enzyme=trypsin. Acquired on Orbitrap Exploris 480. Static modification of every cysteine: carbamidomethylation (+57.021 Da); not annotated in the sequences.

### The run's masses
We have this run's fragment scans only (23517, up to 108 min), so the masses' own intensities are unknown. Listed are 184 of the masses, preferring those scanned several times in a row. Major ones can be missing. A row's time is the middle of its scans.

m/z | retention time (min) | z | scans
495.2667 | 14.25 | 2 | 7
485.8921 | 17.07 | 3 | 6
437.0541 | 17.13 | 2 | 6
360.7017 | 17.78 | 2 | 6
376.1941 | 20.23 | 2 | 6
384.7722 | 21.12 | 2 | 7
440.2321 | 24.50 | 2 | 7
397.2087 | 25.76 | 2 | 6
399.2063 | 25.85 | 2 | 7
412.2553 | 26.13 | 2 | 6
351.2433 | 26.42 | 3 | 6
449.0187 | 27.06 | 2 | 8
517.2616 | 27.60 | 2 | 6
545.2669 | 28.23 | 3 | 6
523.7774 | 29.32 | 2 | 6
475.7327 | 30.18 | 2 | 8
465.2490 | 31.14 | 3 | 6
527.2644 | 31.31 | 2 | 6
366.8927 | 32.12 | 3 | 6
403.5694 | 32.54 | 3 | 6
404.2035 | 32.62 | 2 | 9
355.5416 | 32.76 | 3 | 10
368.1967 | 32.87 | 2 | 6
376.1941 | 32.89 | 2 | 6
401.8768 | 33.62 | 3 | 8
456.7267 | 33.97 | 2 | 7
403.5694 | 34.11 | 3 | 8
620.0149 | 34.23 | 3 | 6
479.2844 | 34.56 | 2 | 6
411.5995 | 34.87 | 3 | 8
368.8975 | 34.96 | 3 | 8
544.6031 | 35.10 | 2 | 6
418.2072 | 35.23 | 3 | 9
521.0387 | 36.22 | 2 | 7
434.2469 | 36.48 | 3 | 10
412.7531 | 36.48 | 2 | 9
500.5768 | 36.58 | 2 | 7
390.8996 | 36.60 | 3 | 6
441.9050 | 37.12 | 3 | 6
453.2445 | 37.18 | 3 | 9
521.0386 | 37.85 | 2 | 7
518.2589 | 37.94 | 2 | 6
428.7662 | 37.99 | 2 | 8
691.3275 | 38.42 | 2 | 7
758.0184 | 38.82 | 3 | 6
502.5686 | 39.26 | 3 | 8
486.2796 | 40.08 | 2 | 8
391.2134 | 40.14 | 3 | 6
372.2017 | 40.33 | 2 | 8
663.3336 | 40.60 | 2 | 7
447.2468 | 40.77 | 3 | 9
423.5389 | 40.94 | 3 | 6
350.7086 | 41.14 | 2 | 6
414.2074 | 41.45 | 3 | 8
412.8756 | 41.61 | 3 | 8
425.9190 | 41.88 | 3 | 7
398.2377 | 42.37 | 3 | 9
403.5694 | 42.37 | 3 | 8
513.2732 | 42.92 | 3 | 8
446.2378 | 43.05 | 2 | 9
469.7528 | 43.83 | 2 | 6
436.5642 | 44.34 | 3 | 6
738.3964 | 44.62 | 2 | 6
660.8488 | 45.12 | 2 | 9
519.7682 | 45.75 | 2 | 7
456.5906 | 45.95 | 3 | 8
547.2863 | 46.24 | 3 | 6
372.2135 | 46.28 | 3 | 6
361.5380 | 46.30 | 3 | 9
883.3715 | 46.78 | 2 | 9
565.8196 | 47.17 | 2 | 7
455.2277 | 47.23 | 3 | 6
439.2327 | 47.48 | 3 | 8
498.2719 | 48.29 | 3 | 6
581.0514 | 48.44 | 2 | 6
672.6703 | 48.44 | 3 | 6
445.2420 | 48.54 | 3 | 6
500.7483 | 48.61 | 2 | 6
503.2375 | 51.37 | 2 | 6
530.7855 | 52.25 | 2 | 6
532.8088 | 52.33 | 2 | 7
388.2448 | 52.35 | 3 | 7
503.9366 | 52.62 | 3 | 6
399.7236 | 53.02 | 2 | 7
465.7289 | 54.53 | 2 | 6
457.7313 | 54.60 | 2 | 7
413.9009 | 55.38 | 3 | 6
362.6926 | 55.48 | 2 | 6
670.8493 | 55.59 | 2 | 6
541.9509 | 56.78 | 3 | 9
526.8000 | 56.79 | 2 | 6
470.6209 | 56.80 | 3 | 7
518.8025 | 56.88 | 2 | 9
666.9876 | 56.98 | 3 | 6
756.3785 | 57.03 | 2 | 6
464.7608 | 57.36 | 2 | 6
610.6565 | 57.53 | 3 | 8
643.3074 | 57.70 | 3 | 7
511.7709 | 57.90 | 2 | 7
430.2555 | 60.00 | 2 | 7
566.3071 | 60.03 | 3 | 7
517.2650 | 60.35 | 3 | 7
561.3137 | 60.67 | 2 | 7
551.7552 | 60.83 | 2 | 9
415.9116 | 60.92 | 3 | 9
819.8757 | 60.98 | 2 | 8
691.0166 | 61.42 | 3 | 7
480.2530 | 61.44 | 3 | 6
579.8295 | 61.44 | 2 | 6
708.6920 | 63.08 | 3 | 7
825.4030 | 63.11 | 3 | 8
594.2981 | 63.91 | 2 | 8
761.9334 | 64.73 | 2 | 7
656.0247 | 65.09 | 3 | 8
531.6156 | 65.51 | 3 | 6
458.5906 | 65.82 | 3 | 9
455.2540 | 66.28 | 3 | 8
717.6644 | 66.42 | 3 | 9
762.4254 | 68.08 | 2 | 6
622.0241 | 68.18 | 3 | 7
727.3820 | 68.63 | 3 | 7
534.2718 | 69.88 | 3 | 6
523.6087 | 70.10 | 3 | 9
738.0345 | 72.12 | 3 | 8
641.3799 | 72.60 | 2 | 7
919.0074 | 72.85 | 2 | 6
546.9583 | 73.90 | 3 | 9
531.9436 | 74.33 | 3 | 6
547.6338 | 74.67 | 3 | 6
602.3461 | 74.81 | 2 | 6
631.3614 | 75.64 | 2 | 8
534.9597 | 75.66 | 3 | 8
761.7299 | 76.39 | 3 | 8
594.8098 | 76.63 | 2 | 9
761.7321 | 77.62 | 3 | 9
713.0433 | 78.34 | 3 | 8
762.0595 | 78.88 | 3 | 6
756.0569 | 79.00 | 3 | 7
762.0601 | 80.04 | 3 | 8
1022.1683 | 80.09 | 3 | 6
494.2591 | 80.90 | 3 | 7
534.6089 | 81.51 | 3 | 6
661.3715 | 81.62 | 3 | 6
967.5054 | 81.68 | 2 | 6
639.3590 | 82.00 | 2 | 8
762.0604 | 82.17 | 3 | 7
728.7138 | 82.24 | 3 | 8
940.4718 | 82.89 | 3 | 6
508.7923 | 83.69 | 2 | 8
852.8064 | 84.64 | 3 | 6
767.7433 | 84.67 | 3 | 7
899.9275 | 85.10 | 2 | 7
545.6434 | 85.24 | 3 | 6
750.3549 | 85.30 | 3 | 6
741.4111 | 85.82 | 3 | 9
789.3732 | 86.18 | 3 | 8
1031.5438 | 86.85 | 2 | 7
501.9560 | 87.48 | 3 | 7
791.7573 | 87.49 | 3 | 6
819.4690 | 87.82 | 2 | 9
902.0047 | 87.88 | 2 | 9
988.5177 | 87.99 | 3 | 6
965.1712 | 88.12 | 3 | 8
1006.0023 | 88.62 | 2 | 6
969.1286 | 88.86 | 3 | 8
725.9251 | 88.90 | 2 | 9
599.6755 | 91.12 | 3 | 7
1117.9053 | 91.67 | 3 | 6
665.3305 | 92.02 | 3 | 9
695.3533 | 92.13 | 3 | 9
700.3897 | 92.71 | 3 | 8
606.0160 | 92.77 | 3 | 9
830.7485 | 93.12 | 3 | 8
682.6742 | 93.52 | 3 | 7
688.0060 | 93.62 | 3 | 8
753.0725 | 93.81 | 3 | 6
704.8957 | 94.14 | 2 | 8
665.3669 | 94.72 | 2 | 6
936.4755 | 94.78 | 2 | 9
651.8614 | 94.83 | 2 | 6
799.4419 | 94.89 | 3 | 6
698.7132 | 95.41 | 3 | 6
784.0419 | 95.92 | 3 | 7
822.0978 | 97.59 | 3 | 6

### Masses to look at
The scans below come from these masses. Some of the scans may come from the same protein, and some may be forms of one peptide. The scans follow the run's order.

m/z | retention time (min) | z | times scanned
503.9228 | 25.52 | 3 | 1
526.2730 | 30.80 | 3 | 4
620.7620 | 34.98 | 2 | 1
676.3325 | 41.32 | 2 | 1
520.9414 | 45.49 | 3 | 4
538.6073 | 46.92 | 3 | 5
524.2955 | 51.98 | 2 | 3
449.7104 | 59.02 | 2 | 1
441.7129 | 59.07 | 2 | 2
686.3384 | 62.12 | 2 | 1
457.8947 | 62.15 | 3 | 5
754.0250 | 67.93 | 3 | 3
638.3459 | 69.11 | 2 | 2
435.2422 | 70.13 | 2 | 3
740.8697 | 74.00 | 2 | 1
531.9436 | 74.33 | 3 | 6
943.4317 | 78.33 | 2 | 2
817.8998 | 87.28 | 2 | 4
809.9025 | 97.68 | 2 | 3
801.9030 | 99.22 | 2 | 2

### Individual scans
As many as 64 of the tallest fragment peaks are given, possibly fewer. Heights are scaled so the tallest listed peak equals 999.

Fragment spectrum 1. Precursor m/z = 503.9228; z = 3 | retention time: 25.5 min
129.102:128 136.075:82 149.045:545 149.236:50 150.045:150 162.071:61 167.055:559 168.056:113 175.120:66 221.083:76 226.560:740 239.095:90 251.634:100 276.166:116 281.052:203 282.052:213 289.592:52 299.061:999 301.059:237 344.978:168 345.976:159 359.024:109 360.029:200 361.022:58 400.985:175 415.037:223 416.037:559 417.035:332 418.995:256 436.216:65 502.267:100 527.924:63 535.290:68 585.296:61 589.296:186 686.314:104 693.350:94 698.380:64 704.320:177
Candidates, best first:
1) SGKYVSAIDSPETR - 90%
Source protein: Sugar ABC transporter substrate-binding protein (JM64_03595, A0A172T2I4, Fervidobacterium pennivorans)
Annotation:
129.102 128 none
136.075 82 imm. Y
149.045 545 none
149.236 50 none
150.045 150 none
162.071 61 none
167.055 559 none
168.056 113 none
175.120 66 y1
221.083 76 none
226.560 740 none
239.095 90 none
251.634 100 y4++
276.166 116 y2
281.052 203 none
282.052 213 none
289.592 52 none
299.061 999 none
301.059 237 none
344.978 168 none
345.976 159 none
359.024 109 none
360.029 200 none
361.022 58 none
400.985 175 none
415.037 223 none
416.037 559 none
417.035 332 none
418.995 256 none
436.216 65 b4
502.267 100 y4
527.924 63 none
535.290 68 b5
585.296 61 none
589.296 186 y5
686.314 104 y6-H2O
693.350 94 b7
698.380 64 none
704.320 177 y6

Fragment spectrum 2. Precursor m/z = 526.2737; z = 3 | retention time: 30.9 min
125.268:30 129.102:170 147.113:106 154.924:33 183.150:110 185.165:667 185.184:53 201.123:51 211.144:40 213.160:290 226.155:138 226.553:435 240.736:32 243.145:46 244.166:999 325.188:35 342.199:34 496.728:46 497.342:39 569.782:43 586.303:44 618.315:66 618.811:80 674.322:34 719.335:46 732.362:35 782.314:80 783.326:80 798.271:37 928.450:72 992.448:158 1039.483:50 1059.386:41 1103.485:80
Candidates, best first:
1) IVEPLNKYM[+15.9949]NDPK - 99%
Source protein: Sugar ABC transporter substrate-binding protein (JM64_03595, A0A172T2I4, Fervidobacterium pennivorans)
Annotation:
125.268 30 none
129.102 170 y1-H2O
147.113 106 y1
154.924 33 none
183.150 110 int PL-CO
185.165 667 a2
185.184 53 none
201.123 51 none
211.144 40 int PL
213.160 290 b2
226.155 138 y2-H2O
226.553 435 none
240.736 32 none
243.145 46 int NK
244.166 999 y2
325.188 35 int PLN
342.199 34 b3
496.728 46 none
497.342 39 none
569.782 43 y9++
586.303 44 none
618.315 66 y10++
618.811 80 y10++ 13C
674.322 34 y11-NH3++
719.335 46 y6-CH4SO
732.362 35 y12++
782.314 80 none
783.326 80 y6
798.271 37 none
928.450 72 none
992.448 158 none
1039.483 50 none
1059.386 41 none
1103.485 80 none

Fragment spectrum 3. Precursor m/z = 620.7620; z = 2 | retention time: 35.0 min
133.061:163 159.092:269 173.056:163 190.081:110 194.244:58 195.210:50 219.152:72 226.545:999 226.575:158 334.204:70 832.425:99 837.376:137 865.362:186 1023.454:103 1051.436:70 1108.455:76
Candidates, best first:
1) AFRDNCTWGN - 85%
Source protein: Sugar ABC transporter substrate-binding protein (JM64_03595, A0A172T2I4, Fervidobacterium pennivorans)
Annotation:
133.061 163 y1
159.092 269 imm. W
173.056 163 y2-NH3
190.081 110 y2
194.244 58 none
195.210 50 none
219.152 72 none
226.545 999 none
226.575 158 none
334.204 70 none
832.425 99 none
837.376 137 none
865.362 186 b7
1023.454 103 none
1051.436 70 b8
1108.455 76 b9

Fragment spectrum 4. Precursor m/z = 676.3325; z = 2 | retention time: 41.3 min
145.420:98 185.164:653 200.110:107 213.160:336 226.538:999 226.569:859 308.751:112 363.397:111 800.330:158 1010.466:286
Candidates, best first:
1) IVEPLNKYM[+15.9949]ND - 85%
Source protein: Sugar ABC transporter substrate-binding protein (JM64_03595, A0A172T2I4, Fervidobacterium pennivorans)
Annotation:
145.420 98 none
185.164 653 a2
200.110 107 none
213.160 336 b2
226.538 999 none
226.569 859 none
308.751 112 none
363.397 111 none
800.330 158 y6
1010.466 286 y8

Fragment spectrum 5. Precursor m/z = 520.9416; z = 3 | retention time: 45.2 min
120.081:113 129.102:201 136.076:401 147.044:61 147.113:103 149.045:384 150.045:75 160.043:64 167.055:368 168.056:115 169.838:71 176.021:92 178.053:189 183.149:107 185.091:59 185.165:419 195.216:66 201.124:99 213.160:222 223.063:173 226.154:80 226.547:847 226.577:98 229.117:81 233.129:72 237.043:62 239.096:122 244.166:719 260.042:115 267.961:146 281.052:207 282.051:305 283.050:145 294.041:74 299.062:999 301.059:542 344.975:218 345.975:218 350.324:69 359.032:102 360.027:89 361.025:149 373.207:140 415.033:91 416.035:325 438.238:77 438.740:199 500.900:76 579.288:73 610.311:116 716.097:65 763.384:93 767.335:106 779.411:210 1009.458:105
Relative to scan 2, this peptide measures about 16.00 Da lighter. Shared peaks include scan 2's b2, y1 and y2. Moved by the same mass, divided by the ion's charge: scan 2's y6 to 767.335, y10++ to 610.311.
Candidates, best first:
1) IVEPLNKYMNDPK - 99%
Source protein: Sugar ABC transporter substrate-binding protein (JM64_03595, A0A172T2I4, Fervidobacterium pennivorans)
Annotation:
120.081 113 none
129.102 201 y1-H2O
136.076 401 imm. Y
147.044 61 none
147.113 103 y1
149.045 384 none
150.045 75 none
160.043 64 none
167.055 368 none
168.056 115 none
169.838 71 none
176.021 92 none
178.053 189 none
183.149 107 none
185.091 59 none
185.165 419 a2
195.216 66 none
201.124 99 none
213.160 222 b2
223.063 173 none
226.154 80 y2-H2O
226.547 847 none
226.577 98 none
229.117 81 none
233.129 72 none
237.043 62 none
239.096 122 none
244.166 719 y2
260.042 115 none
267.961 146 none
281.052 207 none
282.051 305 none
283.050 145 none
294.041 74 none
299.062 999 none
301.059 542 none
344.975 218 none
345.975 218 none
350.324 69 none
359.032 102 none
360.027 89 none
361.025 149 none
373.207 140 none
415.033 91 none
416.035 325 none
438.238 77 none
438.740 199 none
500.900 76 none
579.288 73 none
610.311 116 y10++
716.097 65 none
763.384 93 none
767.335 106 y6
779.411 210 none
1009.458 105 none

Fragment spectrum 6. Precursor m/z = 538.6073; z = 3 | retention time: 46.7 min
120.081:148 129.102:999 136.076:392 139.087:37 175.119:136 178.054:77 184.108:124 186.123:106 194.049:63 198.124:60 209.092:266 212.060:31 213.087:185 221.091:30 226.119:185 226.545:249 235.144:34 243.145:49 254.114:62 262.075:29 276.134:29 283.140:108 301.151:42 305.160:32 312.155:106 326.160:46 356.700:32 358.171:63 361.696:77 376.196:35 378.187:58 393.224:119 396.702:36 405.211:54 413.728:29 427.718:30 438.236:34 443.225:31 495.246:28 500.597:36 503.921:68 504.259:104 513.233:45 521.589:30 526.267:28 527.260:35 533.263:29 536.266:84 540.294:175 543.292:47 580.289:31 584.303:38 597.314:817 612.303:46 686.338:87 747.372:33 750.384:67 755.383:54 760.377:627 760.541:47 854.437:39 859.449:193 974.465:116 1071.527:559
Candidates, best first:
1) NKDGKPDVYGFAFR - 99%
Source protein: Sugar ABC transporter substrate-binding protein (JM64_03595, A0A172T2I4, Fervidobacterium pennivorans)
Annotation:
120.081 148 imm. F
129.102 999 none
136.076 392 imm. Y
139.087 37 none
175.119 136 y1
178.054 77 none
184.108 124 none
186.123 106 int GK
194.049 63 none
198.124 60 none
209.092 266 none
212.060 31 none
213.087 185 int PD
221.091 30 int YG
226.119 185 b2-NH3
226.545 249 none
235.144 34 none
243.145 49 b2
254.114 62 none
262.075 29 none
276.134 29 int GFA
283.140 108 none
301.151 42 int KDG
305.160 32 y2-NH3
312.155 106 int PDV
326.160 46 none
356.700 32 none
358.171 63 b3
361.696 77 none
376.196 35 y3-NH3
378.187 58 b7++
393.224 119 y3
396.702 36 none
405.211 54 none
413.728 29 none
427.718 30 b8++
438.236 34 none
443.225 31 none
495.246 28 none
500.597 36 none
503.921 68 none
504.259 104 none
513.233 45 none
521.589 30 none
526.267 28 b5-NH3
527.260 35 y9-H2O++
533.263 29 none
536.266 84 y9++
540.294 175 y4
543.292 47 b5
580.289 31 y5-NH3
584.303 38 none
597.314 817 y5
612.303 46 none
686.338 87 y12++
747.372 33 none
750.384 67 y13++
755.383 54 none
760.377 627 y6
760.541 47 none
854.437 39 b8
859.449 193 y7
974.465 116 y8
1071.527 559 y9

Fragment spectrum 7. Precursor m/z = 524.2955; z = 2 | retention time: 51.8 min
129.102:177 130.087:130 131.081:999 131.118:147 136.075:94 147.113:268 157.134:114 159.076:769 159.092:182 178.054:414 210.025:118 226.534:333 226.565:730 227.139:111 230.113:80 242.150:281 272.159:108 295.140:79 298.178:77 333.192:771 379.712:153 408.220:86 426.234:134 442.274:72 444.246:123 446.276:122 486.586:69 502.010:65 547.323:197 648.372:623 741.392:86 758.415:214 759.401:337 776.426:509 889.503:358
Candidates, best first:
1) SALQTTIWK - 99%
Source protein: Sugar ABC transporter substrate-binding protein (JM64_03595, A0A172T2I4, Fervidobacterium pennivorans)
Annotation:
129.102 177 y1-H2O
130.087 130 y1-NH3
131.081 999 a2
131.118 147 none
136.075 94 none
147.113 268 y1
157.134 114 none
159.076 769 b2
159.092 182 imm. W
178.054 414 none
210.025 118 none
226.534 333 none
226.565 730 none
227.139 111 none
230.113 80 int QT
242.150 281 int LQ
272.159 108 b3
295.140 79 none
298.178 77 none
333.192 771 y2
379.712 153 y6-H2O++
408.220 86 none
426.234 134 none
442.274 72 none
444.246 123 int LQTT
446.276 122 y3
486.586 69 none
502.010 65 none
547.323 197 y4
648.372 623 y5
741.392 86 none
758.415 214 y6-H2O
759.401 337 y6-NH3
776.426 509 y6
889.503 358 y7

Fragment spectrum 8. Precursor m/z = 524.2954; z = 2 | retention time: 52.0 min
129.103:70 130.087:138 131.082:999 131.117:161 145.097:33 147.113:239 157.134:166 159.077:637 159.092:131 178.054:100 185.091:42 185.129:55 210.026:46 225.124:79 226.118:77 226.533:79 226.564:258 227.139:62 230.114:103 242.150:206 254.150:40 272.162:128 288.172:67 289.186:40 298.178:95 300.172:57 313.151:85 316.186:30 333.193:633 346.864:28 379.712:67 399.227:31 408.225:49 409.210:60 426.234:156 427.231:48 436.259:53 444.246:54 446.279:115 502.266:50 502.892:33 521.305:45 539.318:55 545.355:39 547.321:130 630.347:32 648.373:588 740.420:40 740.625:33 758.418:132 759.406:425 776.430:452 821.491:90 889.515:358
The same precursor as scan 7 and at about the same time. The peaks in common include scan 7's b3, y1, y2, y3, y4, y5, y6 and y7.
Candidates, best first:
1) SALQTTIWK - 99%
Source protein: Sugar ABC transporter substrate-binding protein (JM64_03595, A0A172T2I4, Fervidobacterium pennivorans)
Annotation:
129.103 70 y1-H2O
130.087 138 y1-NH3
131.082 999 a2
131.117 161 none
145.097 33 none
147.113 239 y1
157.134 166 int AL-CO
159.077 637 b2
159.092 131 imm. W
178.054 100 none
185.091 42 none
185.129 55 int AL
210.026 46 none
225.124 79 none
226.118 77 none
226.533 79 none
226.564 258 none
227.139 62 none
230.114 103 int QT
242.150 206 int LQ
254.150 40 b3-H2O
272.162 128 b3
288.172 67 none
289.186 40 none
298.178 95 int TTI-H2O
300.172 57 int IW
313.151 85 none
316.186 30 int TTI
333.193 633 y2
346.864 28 none
379.712 67 y6-H2O++
399.227 31 none
408.225 49 none
409.210 60 none
426.234 156 none
427.231 48 none
436.259 53 y7-H2O++
444.246 54 int LQTT
446.279 115 y3
502.266 50 int TTIW
502.892 33 none
521.305 45 none
539.318 55 none
545.355 39 none
547.321 130 y4
630.347 32 none
648.373 588 y5
740.420 40 none
740.625 33 none
758.418 132 y6-H2O
759.406 425 y6-NH3
776.430 452 y6
821.491 90 none
889.515 358 y7

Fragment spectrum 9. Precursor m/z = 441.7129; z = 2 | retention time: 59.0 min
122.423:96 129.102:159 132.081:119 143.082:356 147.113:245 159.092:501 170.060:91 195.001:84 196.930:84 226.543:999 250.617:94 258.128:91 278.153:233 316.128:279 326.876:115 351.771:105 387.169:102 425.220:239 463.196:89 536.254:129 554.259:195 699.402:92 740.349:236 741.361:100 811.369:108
Candidates, best first:
1) AAWEFMK - 99%
Source protein: Sugar ABC transporter substrate-binding protein (JM64_03595, A0A172T2I4, Fervidobacterium pennivorans)
Annotation:
122.423 96 none
129.102 159 y1-H2O
132.081 119 none
143.082 356 b2
147.113 245 y1
159.092 501 imm. W
170.060 91 none
195.001 84 none
196.930 84 none
226.543 999 none
250.617 94 none
258.128 91 none
278.153 233 y2
316.128 279 int WE
326.876 115 none
351.771 105 none
387.169 102 int AWE
425.220 239 y3
463.196 89 int WEF
536.254 129 y4-H2O
554.259 195 y4
699.402 92 none
740.349 236 y5
741.361 100 none
811.369 108 y6

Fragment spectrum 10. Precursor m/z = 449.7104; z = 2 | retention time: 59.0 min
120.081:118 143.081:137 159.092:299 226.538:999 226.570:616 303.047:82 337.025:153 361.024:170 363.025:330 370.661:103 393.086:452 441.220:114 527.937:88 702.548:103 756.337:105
Compared with scan 9, this peptide measures about 16.00 Da heavier. Recurring here: that scan's b2. Shifted by that mass: that scan's y3 to 441.220, y5 to 756.337.
Candidates, best first:
1) AAWEFM[+15.9949]K - 90%
Source protein: Sugar ABC transporter substrate-binding protein (JM64_03595, A0A172T2I4, Fervidobacterium pennivorans)
Annotation:
120.081 118 imm. F
143.081 137 b2
159.092 299 imm. W
226.538 999 none
226.570 616 none
303.047 82 none
337.025 153 none
361.024 170 none
363.025 330 none
370.661 103 none
393.086 452 none
441.220 114 y3
527.937 88 none
702.548 103 none
756.337 105 y5

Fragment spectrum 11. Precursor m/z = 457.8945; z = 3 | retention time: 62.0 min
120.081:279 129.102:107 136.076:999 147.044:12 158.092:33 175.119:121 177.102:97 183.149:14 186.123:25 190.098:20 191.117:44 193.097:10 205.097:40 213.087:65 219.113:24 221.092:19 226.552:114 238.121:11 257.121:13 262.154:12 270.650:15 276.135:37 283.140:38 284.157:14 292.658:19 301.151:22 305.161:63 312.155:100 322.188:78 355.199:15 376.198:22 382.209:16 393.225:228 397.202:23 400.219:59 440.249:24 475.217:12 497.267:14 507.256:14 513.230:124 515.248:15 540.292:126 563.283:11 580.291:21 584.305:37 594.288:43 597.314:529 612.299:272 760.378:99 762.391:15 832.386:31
Compared with scan 6, this peptide measures about 242.14 Da lighter. The peaks in common include that scan's y1, y3, y4, y5 and y6. Shifted by that mass, divided by the ion's charge: that scan's b5 to 301.151 (b3 here), b7++ to 257.121 (b5++ here), b8 to 612.299 (b6 here).
Candidates, best first:
1) DGKPDVYGFAFR - 99%
Source protein: Sugar ABC transporter substrate-binding protein (JM64_03595, A0A172T2I4, Fervidobacterium pennivorans)
Annotation:
120.081 279 imm. F
129.102 107 none
136.076 999 imm. Y
147.044 12 none
158.092 33 y1-NH3
175.119 121 y1
177.102 97 int GF-CO
183.149 14 none
186.123 25 int GK
190.098 20 none
191.117 44 int FA-CO
193.097 10 int YG-CO
205.097 40 int GF
213.087 65 int PD
219.113 24 int FA
221.092 19 int YG
226.552 114 none
238.121 11 none
257.121 13 b5++
262.154 12 none
270.650 15 y4++
276.135 37 int GFA
283.140 38 b3-H2O
284.157 14 none
292.658 19 none
301.151 22 b3
305.161 63 y2-NH3
312.155 100 int PDV
322.188 78 y2
355.199 15 none
376.198 22 y3-NH3
382.209 16 none
393.225 228 y3
397.202 23 none
400.219 59 none
440.249 24 int KPDV
475.217 12 int PDVY
497.267 14 none
507.256 14 none
513.230 124 b5
515.248 15 none
540.292 126 y4
563.283 11 none
580.291 21 y5-NH3
584.305 37 a6
594.288 43 b6-H2O
597.314 529 y5
612.299 272 b6
760.378 99 y6
762.391 15 none
832.386 31 b8

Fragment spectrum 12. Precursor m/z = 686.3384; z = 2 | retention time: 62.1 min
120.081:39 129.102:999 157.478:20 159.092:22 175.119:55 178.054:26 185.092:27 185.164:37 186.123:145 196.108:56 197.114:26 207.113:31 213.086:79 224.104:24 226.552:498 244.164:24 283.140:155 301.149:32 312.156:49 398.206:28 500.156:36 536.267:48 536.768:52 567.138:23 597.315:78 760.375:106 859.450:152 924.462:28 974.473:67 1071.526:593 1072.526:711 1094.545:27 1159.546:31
Same neutral mass as scan 11, at another charge and at about the same time. Shared peaks include that scan's b3, y1, y5 and y6.
Candidates, best first:
1) DGKPDVYGFAFR - 99%
Source protein: Sugar ABC transporter substrate-binding protein (JM64_03595, A0A172T2I4, Fervidobacterium pennivorans)
Annotation:
120.081 39 imm. F
129.102 999 none
157.478 20 none
159.092 22 none
175.119 55 y1
178.054 26 none
185.092 27 none
185.164 37 none
186.123 145 none
196.108 56 none
197.114 26 none
207.113 31 none
213.086 79 none
224.104 24 none
226.552 498 none
244.164 24 none
283.140 155 b3-H2O
301.149 32 b3
312.156 49 int PDV
398.206 28 b4
500.156 36 none
536.267 48 y9++
536.768 52 y9++ 13C
567.138 23 none
597.315 78 y5
760.375 106 y6
859.450 152 y7
924.462 28 none
974.473 67 y8
1071.526 593 y9
1072.526 711 y9 13C
1094.545 27 none
1159.546 31 none

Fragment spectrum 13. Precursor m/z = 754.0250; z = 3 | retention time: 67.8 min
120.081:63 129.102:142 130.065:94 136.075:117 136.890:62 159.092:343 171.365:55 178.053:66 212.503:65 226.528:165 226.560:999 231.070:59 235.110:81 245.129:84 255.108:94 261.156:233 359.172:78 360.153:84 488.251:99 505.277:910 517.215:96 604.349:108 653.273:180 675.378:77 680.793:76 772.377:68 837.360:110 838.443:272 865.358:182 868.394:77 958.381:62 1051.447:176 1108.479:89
Against scan 3, this peptide measures about 1019.54 Da heavier. The peaks in common include that scan's b7, b8 and b9.
Candidates, best first:
1) AFRDNCTWGNTVYAVPFNK - 90%
Source protein: Sugar ABC transporter substrate-binding protein (JM64_03595, A0A172T2I4, Fervidobacterium pennivorans)
Annotation:
120.081 63 imm. F
129.102 142 y1-H2O
130.065 94 none
136.075 117 imm. Y
136.890 62 none
159.092 343 imm. W
171.365 55 none
178.053 66 none
212.503 65 none
226.528 165 none
226.560 999 none
231.070 59 none
235.110 81 int YA
245.129 84 int PF
255.108 94 none
261.156 233 y2
359.172 78 int PFN
360.153 84 none
488.251 99 y4-NH3
505.277 910 y4
517.215 96 b8-H2O++
604.349 108 y5
653.273 180 b11-H2O++
675.378 77 y6
680.793 76 none
772.377 68 none
837.360 110 none
838.443 272 y7
865.358 182 b7
868.394 77 none
958.381 62 none
1051.447 176 b8
1108.479 89 b9

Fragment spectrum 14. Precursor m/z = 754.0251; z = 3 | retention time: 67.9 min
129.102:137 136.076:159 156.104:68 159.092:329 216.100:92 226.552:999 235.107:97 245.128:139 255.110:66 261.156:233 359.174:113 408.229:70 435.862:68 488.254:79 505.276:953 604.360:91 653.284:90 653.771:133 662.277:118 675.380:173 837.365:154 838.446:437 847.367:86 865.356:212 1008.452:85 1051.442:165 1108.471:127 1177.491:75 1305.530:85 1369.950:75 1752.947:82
The same precursor as scan 13 and at about the same time. The peaks in common include scan 13's b7, b8, b9, y2, y4, y6 and y7.
Candidates, best first:
1) AFRDNCTWGNTVYAVPFNK - 99%
Source protein: Sugar ABC transporter substrate-binding protein (JM64_03595, A0A172T2I4, Fervidobacterium pennivorans)
Annotation:
129.102 137 y1-H2O
136.076 159 imm. Y
156.104 68 none
159.092 329 imm. W
216.100 92 none
226.552 999 none
235.107 97 int YA
245.128 139 int PF
255.110 66 none
261.156 233 y2
359.174 113 int PFN
408.229 70 y3
435.862 68 none
488.254 79 y4-NH3
505.276 953 y4
604.360 91 none
653.284 90 b11-H2O++
653.771 133 b11-NH3++
662.277 118 b11++
675.380 173 y6
837.365 154 a7
838.446 437 y7
847.367 86 b7-H2O
865.356 212 b7
1008.452 85 none
1051.442 165 b8
1108.471 127 b9
1177.491 75 none
1305.530 85 b11-H2O
1369.950 75 none
1752.947 82 none

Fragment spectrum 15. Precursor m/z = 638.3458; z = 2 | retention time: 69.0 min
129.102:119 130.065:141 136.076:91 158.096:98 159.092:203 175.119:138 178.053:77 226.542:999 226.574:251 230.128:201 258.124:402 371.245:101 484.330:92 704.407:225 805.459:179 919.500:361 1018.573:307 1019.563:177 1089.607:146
Candidates, best first:
1) WAVNTGYLPVR - 99%
Source protein: Sugar ABC transporter substrate-binding protein (JM64_03595, A0A172T2I4, Fervidobacterium pennivorans)
Annotation:
129.102 119 none
130.065 141 none
136.076 91 imm. Y
158.096 98 none
159.092 203 imm. W
175.119 138 y1
178.053 77 none
226.542 999 none
226.574 251 none
230.128 201 a2
258.124 402 b2
371.245 101 y3
484.330 92 y4
704.407 225 y6
805.459 179 y7
919.500 361 y8
1018.573 307 y9
1019.563 177 none
1089.607 146 y10

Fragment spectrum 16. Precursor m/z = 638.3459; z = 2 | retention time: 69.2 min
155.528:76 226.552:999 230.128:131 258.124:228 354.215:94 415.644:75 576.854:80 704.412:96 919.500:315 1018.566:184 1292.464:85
Same precursor as scan 15 and at about the same time. Recurring here: scan 15's b2, y6, y8 and y9.
Candidates, best first:
1) WAVNTGYLPVR - 90%
Source protein: Sugar ABC transporter substrate-binding protein (JM64_03595, A0A172T2I4, Fervidobacterium pennivorans)
Annotation:
155.528 76 none
226.552 999 none
230.128 131 a2
258.124 228 b2
354.215 94 y3-NH3
415.644 75 none
576.854 80 none
704.412 96 y6
919.500 315 y8
1018.566 184 y9
1292.464 85 none

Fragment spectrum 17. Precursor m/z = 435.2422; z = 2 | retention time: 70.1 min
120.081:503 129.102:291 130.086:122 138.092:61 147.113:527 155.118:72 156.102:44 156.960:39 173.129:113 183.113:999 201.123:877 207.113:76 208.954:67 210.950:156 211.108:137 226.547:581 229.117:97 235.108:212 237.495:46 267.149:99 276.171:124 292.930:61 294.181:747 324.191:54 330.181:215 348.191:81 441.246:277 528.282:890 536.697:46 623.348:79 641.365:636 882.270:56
Candidates, best first:
1) EVLSFFK - 99%
Source protein: Sugar ABC transporter substrate-binding protein (JM64_03595, A0A172T2I4, Fervidobacterium pennivorans)
Annotation:
120.081 503 imm. F
129.102 291 y1-H2O
130.086 122 y1-NH3
138.092 61 none
147.113 527 y1
155.118 72 none
156.102 44 none
156.960 39 none
173.129 113 none
183.113 999 none
201.123 877 a2
207.113 76 int SF-CO
208.954 67 none
210.950 156 none
211.108 137 b2-H2O
226.547 581 none
229.117 97 b2
235.108 212 int SF
237.495 46 none
267.149 99 none
276.171 124 y2-H2O
292.930 61 none
294.181 747 y2
324.191 54 b3-H2O
330.181 215 int LSF-H2O
348.191 81 int LSF
441.246 277 y3
528.282 890 y4
536.697 46 none
623.348 79 none
641.365 636 y5
882.270 56 none

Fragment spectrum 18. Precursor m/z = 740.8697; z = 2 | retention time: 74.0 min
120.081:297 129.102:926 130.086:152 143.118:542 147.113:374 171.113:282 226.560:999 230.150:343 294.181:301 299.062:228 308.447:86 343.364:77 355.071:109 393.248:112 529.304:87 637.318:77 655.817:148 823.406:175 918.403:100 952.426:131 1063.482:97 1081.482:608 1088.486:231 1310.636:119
Candidates, best first:
1) GITKEEWEDVFK - 99%
Source protein: Sugar ABC transporter substrate-binding protein (JM64_03595, A0A172T2I4, Fervidobacterium pennivorans)
Annotation:
120.081 297 imm. F
129.102 926 y1-H2O
130.086 152 y1-NH3
143.118 542 a2
147.113 374 y1
171.113 282 b2
226.560 999 none
230.150 343 int TK
294.181 301 y2
299.062 228 none
308.447 86 none
343.364 77 none
355.071 109 none
393.248 112 y3
529.304 87 b5
637.318 77 y5
655.817 148 y10++
823.406 175 y6
918.403 100 none
952.426 131 none
1063.482 97 y8-H2O
1081.482 608 y8
1088.486 231 b9
1310.636 119 y10

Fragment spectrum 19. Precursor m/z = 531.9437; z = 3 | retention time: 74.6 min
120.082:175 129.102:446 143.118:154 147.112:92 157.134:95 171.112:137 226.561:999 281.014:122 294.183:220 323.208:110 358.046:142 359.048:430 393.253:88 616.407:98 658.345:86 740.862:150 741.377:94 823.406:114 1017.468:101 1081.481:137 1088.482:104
Relative to scan 18, this peptide measures about 113.08 Da heavier. Recurring here: that scan's y1, y2, y3, y6 and y8.
Candidates, best first:
1) IGITKEEWEDVFK - 99%
Source protein: Sugar ABC transporter substrate-binding protein (JM64_03595, A0A172T2I4, Fervidobacterium pennivorans)
Annotation:
120.082 175 imm. F
129.102 446 y1-H2O
143.118 154 a2
147.112 92 y1
157.134 95 none
171.112 137 b2
226.561 999 none
281.014 122 none
294.183 220 y2
323.208 110 none
358.046 142 none
359.048 430 none
393.253 88 y3
616.407 98 none
658.345 86 none
740.862 150 y12++
741.377 94 none
823.406 114 y6
1017.468 101 none
1081.481 137 y8
1088.482 104 none

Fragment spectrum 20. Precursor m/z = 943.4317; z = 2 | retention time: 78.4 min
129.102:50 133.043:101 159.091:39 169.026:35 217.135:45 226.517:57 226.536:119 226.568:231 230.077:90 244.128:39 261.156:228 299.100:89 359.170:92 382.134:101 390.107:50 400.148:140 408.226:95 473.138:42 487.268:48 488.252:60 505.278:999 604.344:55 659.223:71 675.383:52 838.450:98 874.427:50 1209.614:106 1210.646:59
Compared with scan 13, this peptide measures about 374.20 Da lighter. Shared peaks include that scan's y2, y4, y5, y6 and y7.
Candidates, best first:
1) DNCTWGNTVYAVPFNK - 99%
Source protein: Sugar ABC transporter substrate-binding protein (JM64_03595, A0A172T2I4, Fervidobacterium pennivorans)
Annotation:
129.102 50 y1-H2O
133.043 101 imm. C(cam)
159.091 39 imm. W
169.026 35 none
217.135 45 none
226.517 57 none
226.536 119 none
226.568 231 none
230.077 90 b2
244.128 39 y2-NH3
261.156 228 y2
299.100 89 none
359.170 92 int PFN
382.134 101 none
390.107 50 b3
400.148 140 none
408.226 95 y3
473.138 42 b4-H2O
487.268 48 y4-H2O
488.252 60 y4-NH3
505.278 999 y4
604.344 55 y5
659.223 71 b5-H2O
675.383 52 y6
838.450 98 y7
874.427 50 none
1209.614 106 y11
1210.646 59 none

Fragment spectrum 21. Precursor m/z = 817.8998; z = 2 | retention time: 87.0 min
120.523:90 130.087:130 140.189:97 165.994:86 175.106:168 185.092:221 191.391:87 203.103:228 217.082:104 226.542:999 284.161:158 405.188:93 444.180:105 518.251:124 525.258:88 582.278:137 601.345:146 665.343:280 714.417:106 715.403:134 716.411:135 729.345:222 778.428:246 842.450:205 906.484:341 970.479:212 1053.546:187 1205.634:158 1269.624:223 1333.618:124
Candidates, best first:
1) TTVDTFQIFLM[+15.9949]M[+15.9949]R - 99%
Source protein: Sugar ABC transporter substrate-binding protein (JM64_03595, A0A172T2I4, Fervidobacterium pennivorans)
Annotation:
120.523 90 none
130.087 130 none
140.189 97 none
165.994 86 none
175.106 168 a2
185.092 221 b2-H2O
191.391 87 none
203.103 228 b2
217.082 104 none
226.542 999 none
284.161 158 b3-H2O
405.188 93 none
444.180 105 none
518.251 124 b5
525.258 88 none
582.278 137 y4
601.345 146 none
665.343 280 y5-CH4SO
714.417 106 none
715.403 134 none
716.411 135 none
729.345 222 y5
778.428 246 y6-CH4SO
842.450 205 none
906.484 341 y7-CH4SO
970.479 212 y7
1053.546 187 none
1205.634 158 none
1269.624 223 none
1333.618 124 y10

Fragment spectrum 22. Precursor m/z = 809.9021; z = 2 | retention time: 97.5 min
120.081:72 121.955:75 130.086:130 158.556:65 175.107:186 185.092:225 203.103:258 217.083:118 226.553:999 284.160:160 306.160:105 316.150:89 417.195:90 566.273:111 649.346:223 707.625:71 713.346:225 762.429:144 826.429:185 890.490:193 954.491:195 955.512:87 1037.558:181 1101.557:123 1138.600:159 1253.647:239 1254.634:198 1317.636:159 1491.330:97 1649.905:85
Relative to scan 21, this peptide measures about 16.00 Da lighter. Recurring here: scan 21's b2. Shifted by that mass: that scan's y4 to 566.273, y5 to 713.346, y7 to 954.491, y10 to 1317.636.
Candidates, best first:
1) TTVDTFQIFLM[+15.9949]MR - 90%
2) TTVDTFQIFLMM[+15.9949]R - 10%
Localization is not certain.
Source protein: Sugar ABC transporter substrate-binding protein (JM64_03595, A0A172T2I4, Fervidobacterium pennivorans)
Annotation, assuming the first:
120.081 72 imm. F
121.955 75 none
130.086 130 none
158.556 65 none
175.107 186 a2
185.092 225 b2-H2O
203.103 258 b2
217.083 118 none
226.553 999 none
284.160 160 b3-H2O
306.160 105 y2
316.150 89 int TVD
417.195 90 b4
566.273 111 y4
649.346 223 y5-CH4SO
707.625 71 none
713.346 225 y5
762.429 144 y6-CH4SO
826.429 185 y6
890.490 193 y7-CH4SO
954.491 195 y7
955.512 87 none
1037.558 181 y8-CH4SO
1101.557 123 y8
1138.600 159 y9-CH4SO
1253.647 239 none
1254.634 198 none
1317.636 159 y10
1491.330 97 none
1649.905 85 none

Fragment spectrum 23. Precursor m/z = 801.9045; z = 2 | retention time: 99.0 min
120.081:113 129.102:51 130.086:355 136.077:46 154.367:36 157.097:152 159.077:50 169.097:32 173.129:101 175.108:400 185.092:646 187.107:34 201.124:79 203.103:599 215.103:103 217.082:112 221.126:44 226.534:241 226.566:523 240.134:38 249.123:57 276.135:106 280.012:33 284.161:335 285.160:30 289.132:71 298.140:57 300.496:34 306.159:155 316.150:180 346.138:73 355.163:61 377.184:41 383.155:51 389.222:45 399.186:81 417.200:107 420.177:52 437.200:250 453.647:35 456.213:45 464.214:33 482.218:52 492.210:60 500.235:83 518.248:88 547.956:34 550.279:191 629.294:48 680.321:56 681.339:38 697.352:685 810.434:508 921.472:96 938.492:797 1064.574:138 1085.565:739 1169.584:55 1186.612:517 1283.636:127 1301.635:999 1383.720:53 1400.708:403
Compared with scan 22, this peptide measures about 16.00 Da lighter. The peaks in common include scan 22's b2, b4 and y2. Moved by the same mass: that scan's y4 to 550.279, y5 to 697.352, y6 to 810.434, y7 to 938.492, y8 to 1085.565.
Candidates, best first:
1) TTVDTFQIFLMMR - 99%
Source protein: Sugar ABC transporter substrate-binding protein (JM64_03595, A0A172T2I4, Fervidobacterium pennivorans)
Annotation:
120.081 113 imm. F
129.102 51 none
130.086 355 none
136.077 46 none
154.367 36 none
157.097 152 none
159.077 50 none
169.097 32 none
173.129 101 int TV-CO
175.108 400 a2
185.092 646 b2-H2O
187.107 34 int VD-CO
201.124 79 int TV
203.103 599 b2
215.103 103 int VD
217.082 112 int DT
221.126 44 int TF-CO
226.534 241 none
226.566 523 none
240.134 38 none
249.123 57 int TF
276.135 106 int FQ
280.012 33 none
284.161 335 b3-H2O
285.160 30 none
289.132 71 y2-NH3
298.140 57 int TVD-H2O
300.496 34 none
306.159 155 y2
316.150 180 int TVD
346.138 73 none
355.163 61 none
377.184 41 int TFQ
383.155 51 none
389.222 45 none
399.186 81 b4-H2O
417.200 107 b4
420.177 52 y3-NH3
437.200 250 y3
453.647 35 none
456.213 45 none
464.214 33 none
482.218 52 none
492.210 60 int DTFQ
500.235 83 b5-H2O
518.248 88 b5
547.956 34 none
550.279 191 y4
629.294 48 none
680.321 56 y5-NH3
681.339 38 none
697.352 685 y5
810.434 508 y6
921.472 96 y7-NH3
938.492 797 y7
1064.574 138 none
1085.565 739 y8
1169.584 55 y9-NH3
1186.612 517 y9
1283.636 127 y10-H2O
1301.635 999 y10
1383.720 53 none
1400.708 403 y11

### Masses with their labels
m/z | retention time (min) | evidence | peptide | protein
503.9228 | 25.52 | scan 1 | SGKYVSAIDSPETR | Sugar ABC transporter substrate-binding protein (A0A172T2I4)
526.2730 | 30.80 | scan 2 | IVEPLNKYM[+15.9949]NDPK | Sugar ABC transporter substrate-binding protein (A0A172T2I4)
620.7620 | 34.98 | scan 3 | AFRDNCTWGN | Sugar ABC transporter substrate-binding protein (A0A172T2I4)
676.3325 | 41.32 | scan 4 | IVEPLNKYM[+15.9949]ND | Sugar ABC transporter substrate-binding protein (A0A172T2I4)
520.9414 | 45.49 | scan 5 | IVEPLNKYMNDPK | Sugar ABC transporter substrate-binding protein (A0A172T2I4)
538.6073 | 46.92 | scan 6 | NKDGKPDVYGFAFR | Sugar ABC transporter substrate-binding protein (A0A172T2I4)
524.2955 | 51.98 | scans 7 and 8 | SALQTTIWK | Sugar ABC transporter substrate-binding protein (A0A172T2I4)
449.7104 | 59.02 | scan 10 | AAWEFM[+15.9949]K | Sugar ABC transporter substrate-binding protein (A0A172T2I4)
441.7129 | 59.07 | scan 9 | AAWEFMK | Sugar ABC transporter substrate-binding protein (A0A172T2I4)
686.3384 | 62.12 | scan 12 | DGKPDVYGFAFR | Sugar ABC transporter substrate-binding protein (A0A172T2I4)
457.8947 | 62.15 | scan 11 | DGKPDVYGFAFR | Sugar ABC transporter substrate-binding protein (A0A172T2I4)
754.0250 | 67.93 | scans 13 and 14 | AFRDNCTWGNTVYAVPFNK | Sugar ABC transporter substrate-binding protein (A0A172T2I4)
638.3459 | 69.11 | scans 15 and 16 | WAVNTGYLPVR | Sugar ABC transporter substrate-binding protein (A0A172T2I4)
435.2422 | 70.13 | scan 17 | EVLSFFK | Sugar ABC transporter substrate-binding protein (A0A172T2I4)
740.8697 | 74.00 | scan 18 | GITKEEWEDVFK | Sugar ABC transporter substrate-binding protein (A0A172T2I4)
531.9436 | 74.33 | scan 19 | IGITKEEWEDVFK | Sugar ABC transporter substrate-binding protein (A0A172T2I4)
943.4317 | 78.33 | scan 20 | DNCTWGNTVYAVPFNK | Sugar ABC transporter substrate-binding protein (A0A172T2I4)
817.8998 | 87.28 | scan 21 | TTVDTFQIFLM[+15.9949]M[+15.9949]R | Sugar ABC transporter substrate-binding protein (A0A172T2I4)
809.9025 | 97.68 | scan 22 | TTVDTFQIFLM[+15.9949]MR (site uncertain) | Sugar ABC transporter substrate-binding protein (A0A172T2I4)
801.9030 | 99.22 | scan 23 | TTVDTFQIFLMMR | Sugar ABC transporter substrate-binding protein (A0A172T2I4)

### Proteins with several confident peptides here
- Scans 1, 2, 3, 4, 5, 6, 7, 8, 9, 10, 11, 12, 13, 14, 15, 16, 17, 18, 19, 20, 21, 22 and 23: 15 peptides of Sugar ABC transporter substrate-binding protein (JM64_03595, A0A172T2I4, Fervidobacterium pennivorans). These scans cover residues 95-139, 177-203, 213-233, 313-319, 330-340 and 342-350 of its 419 residues.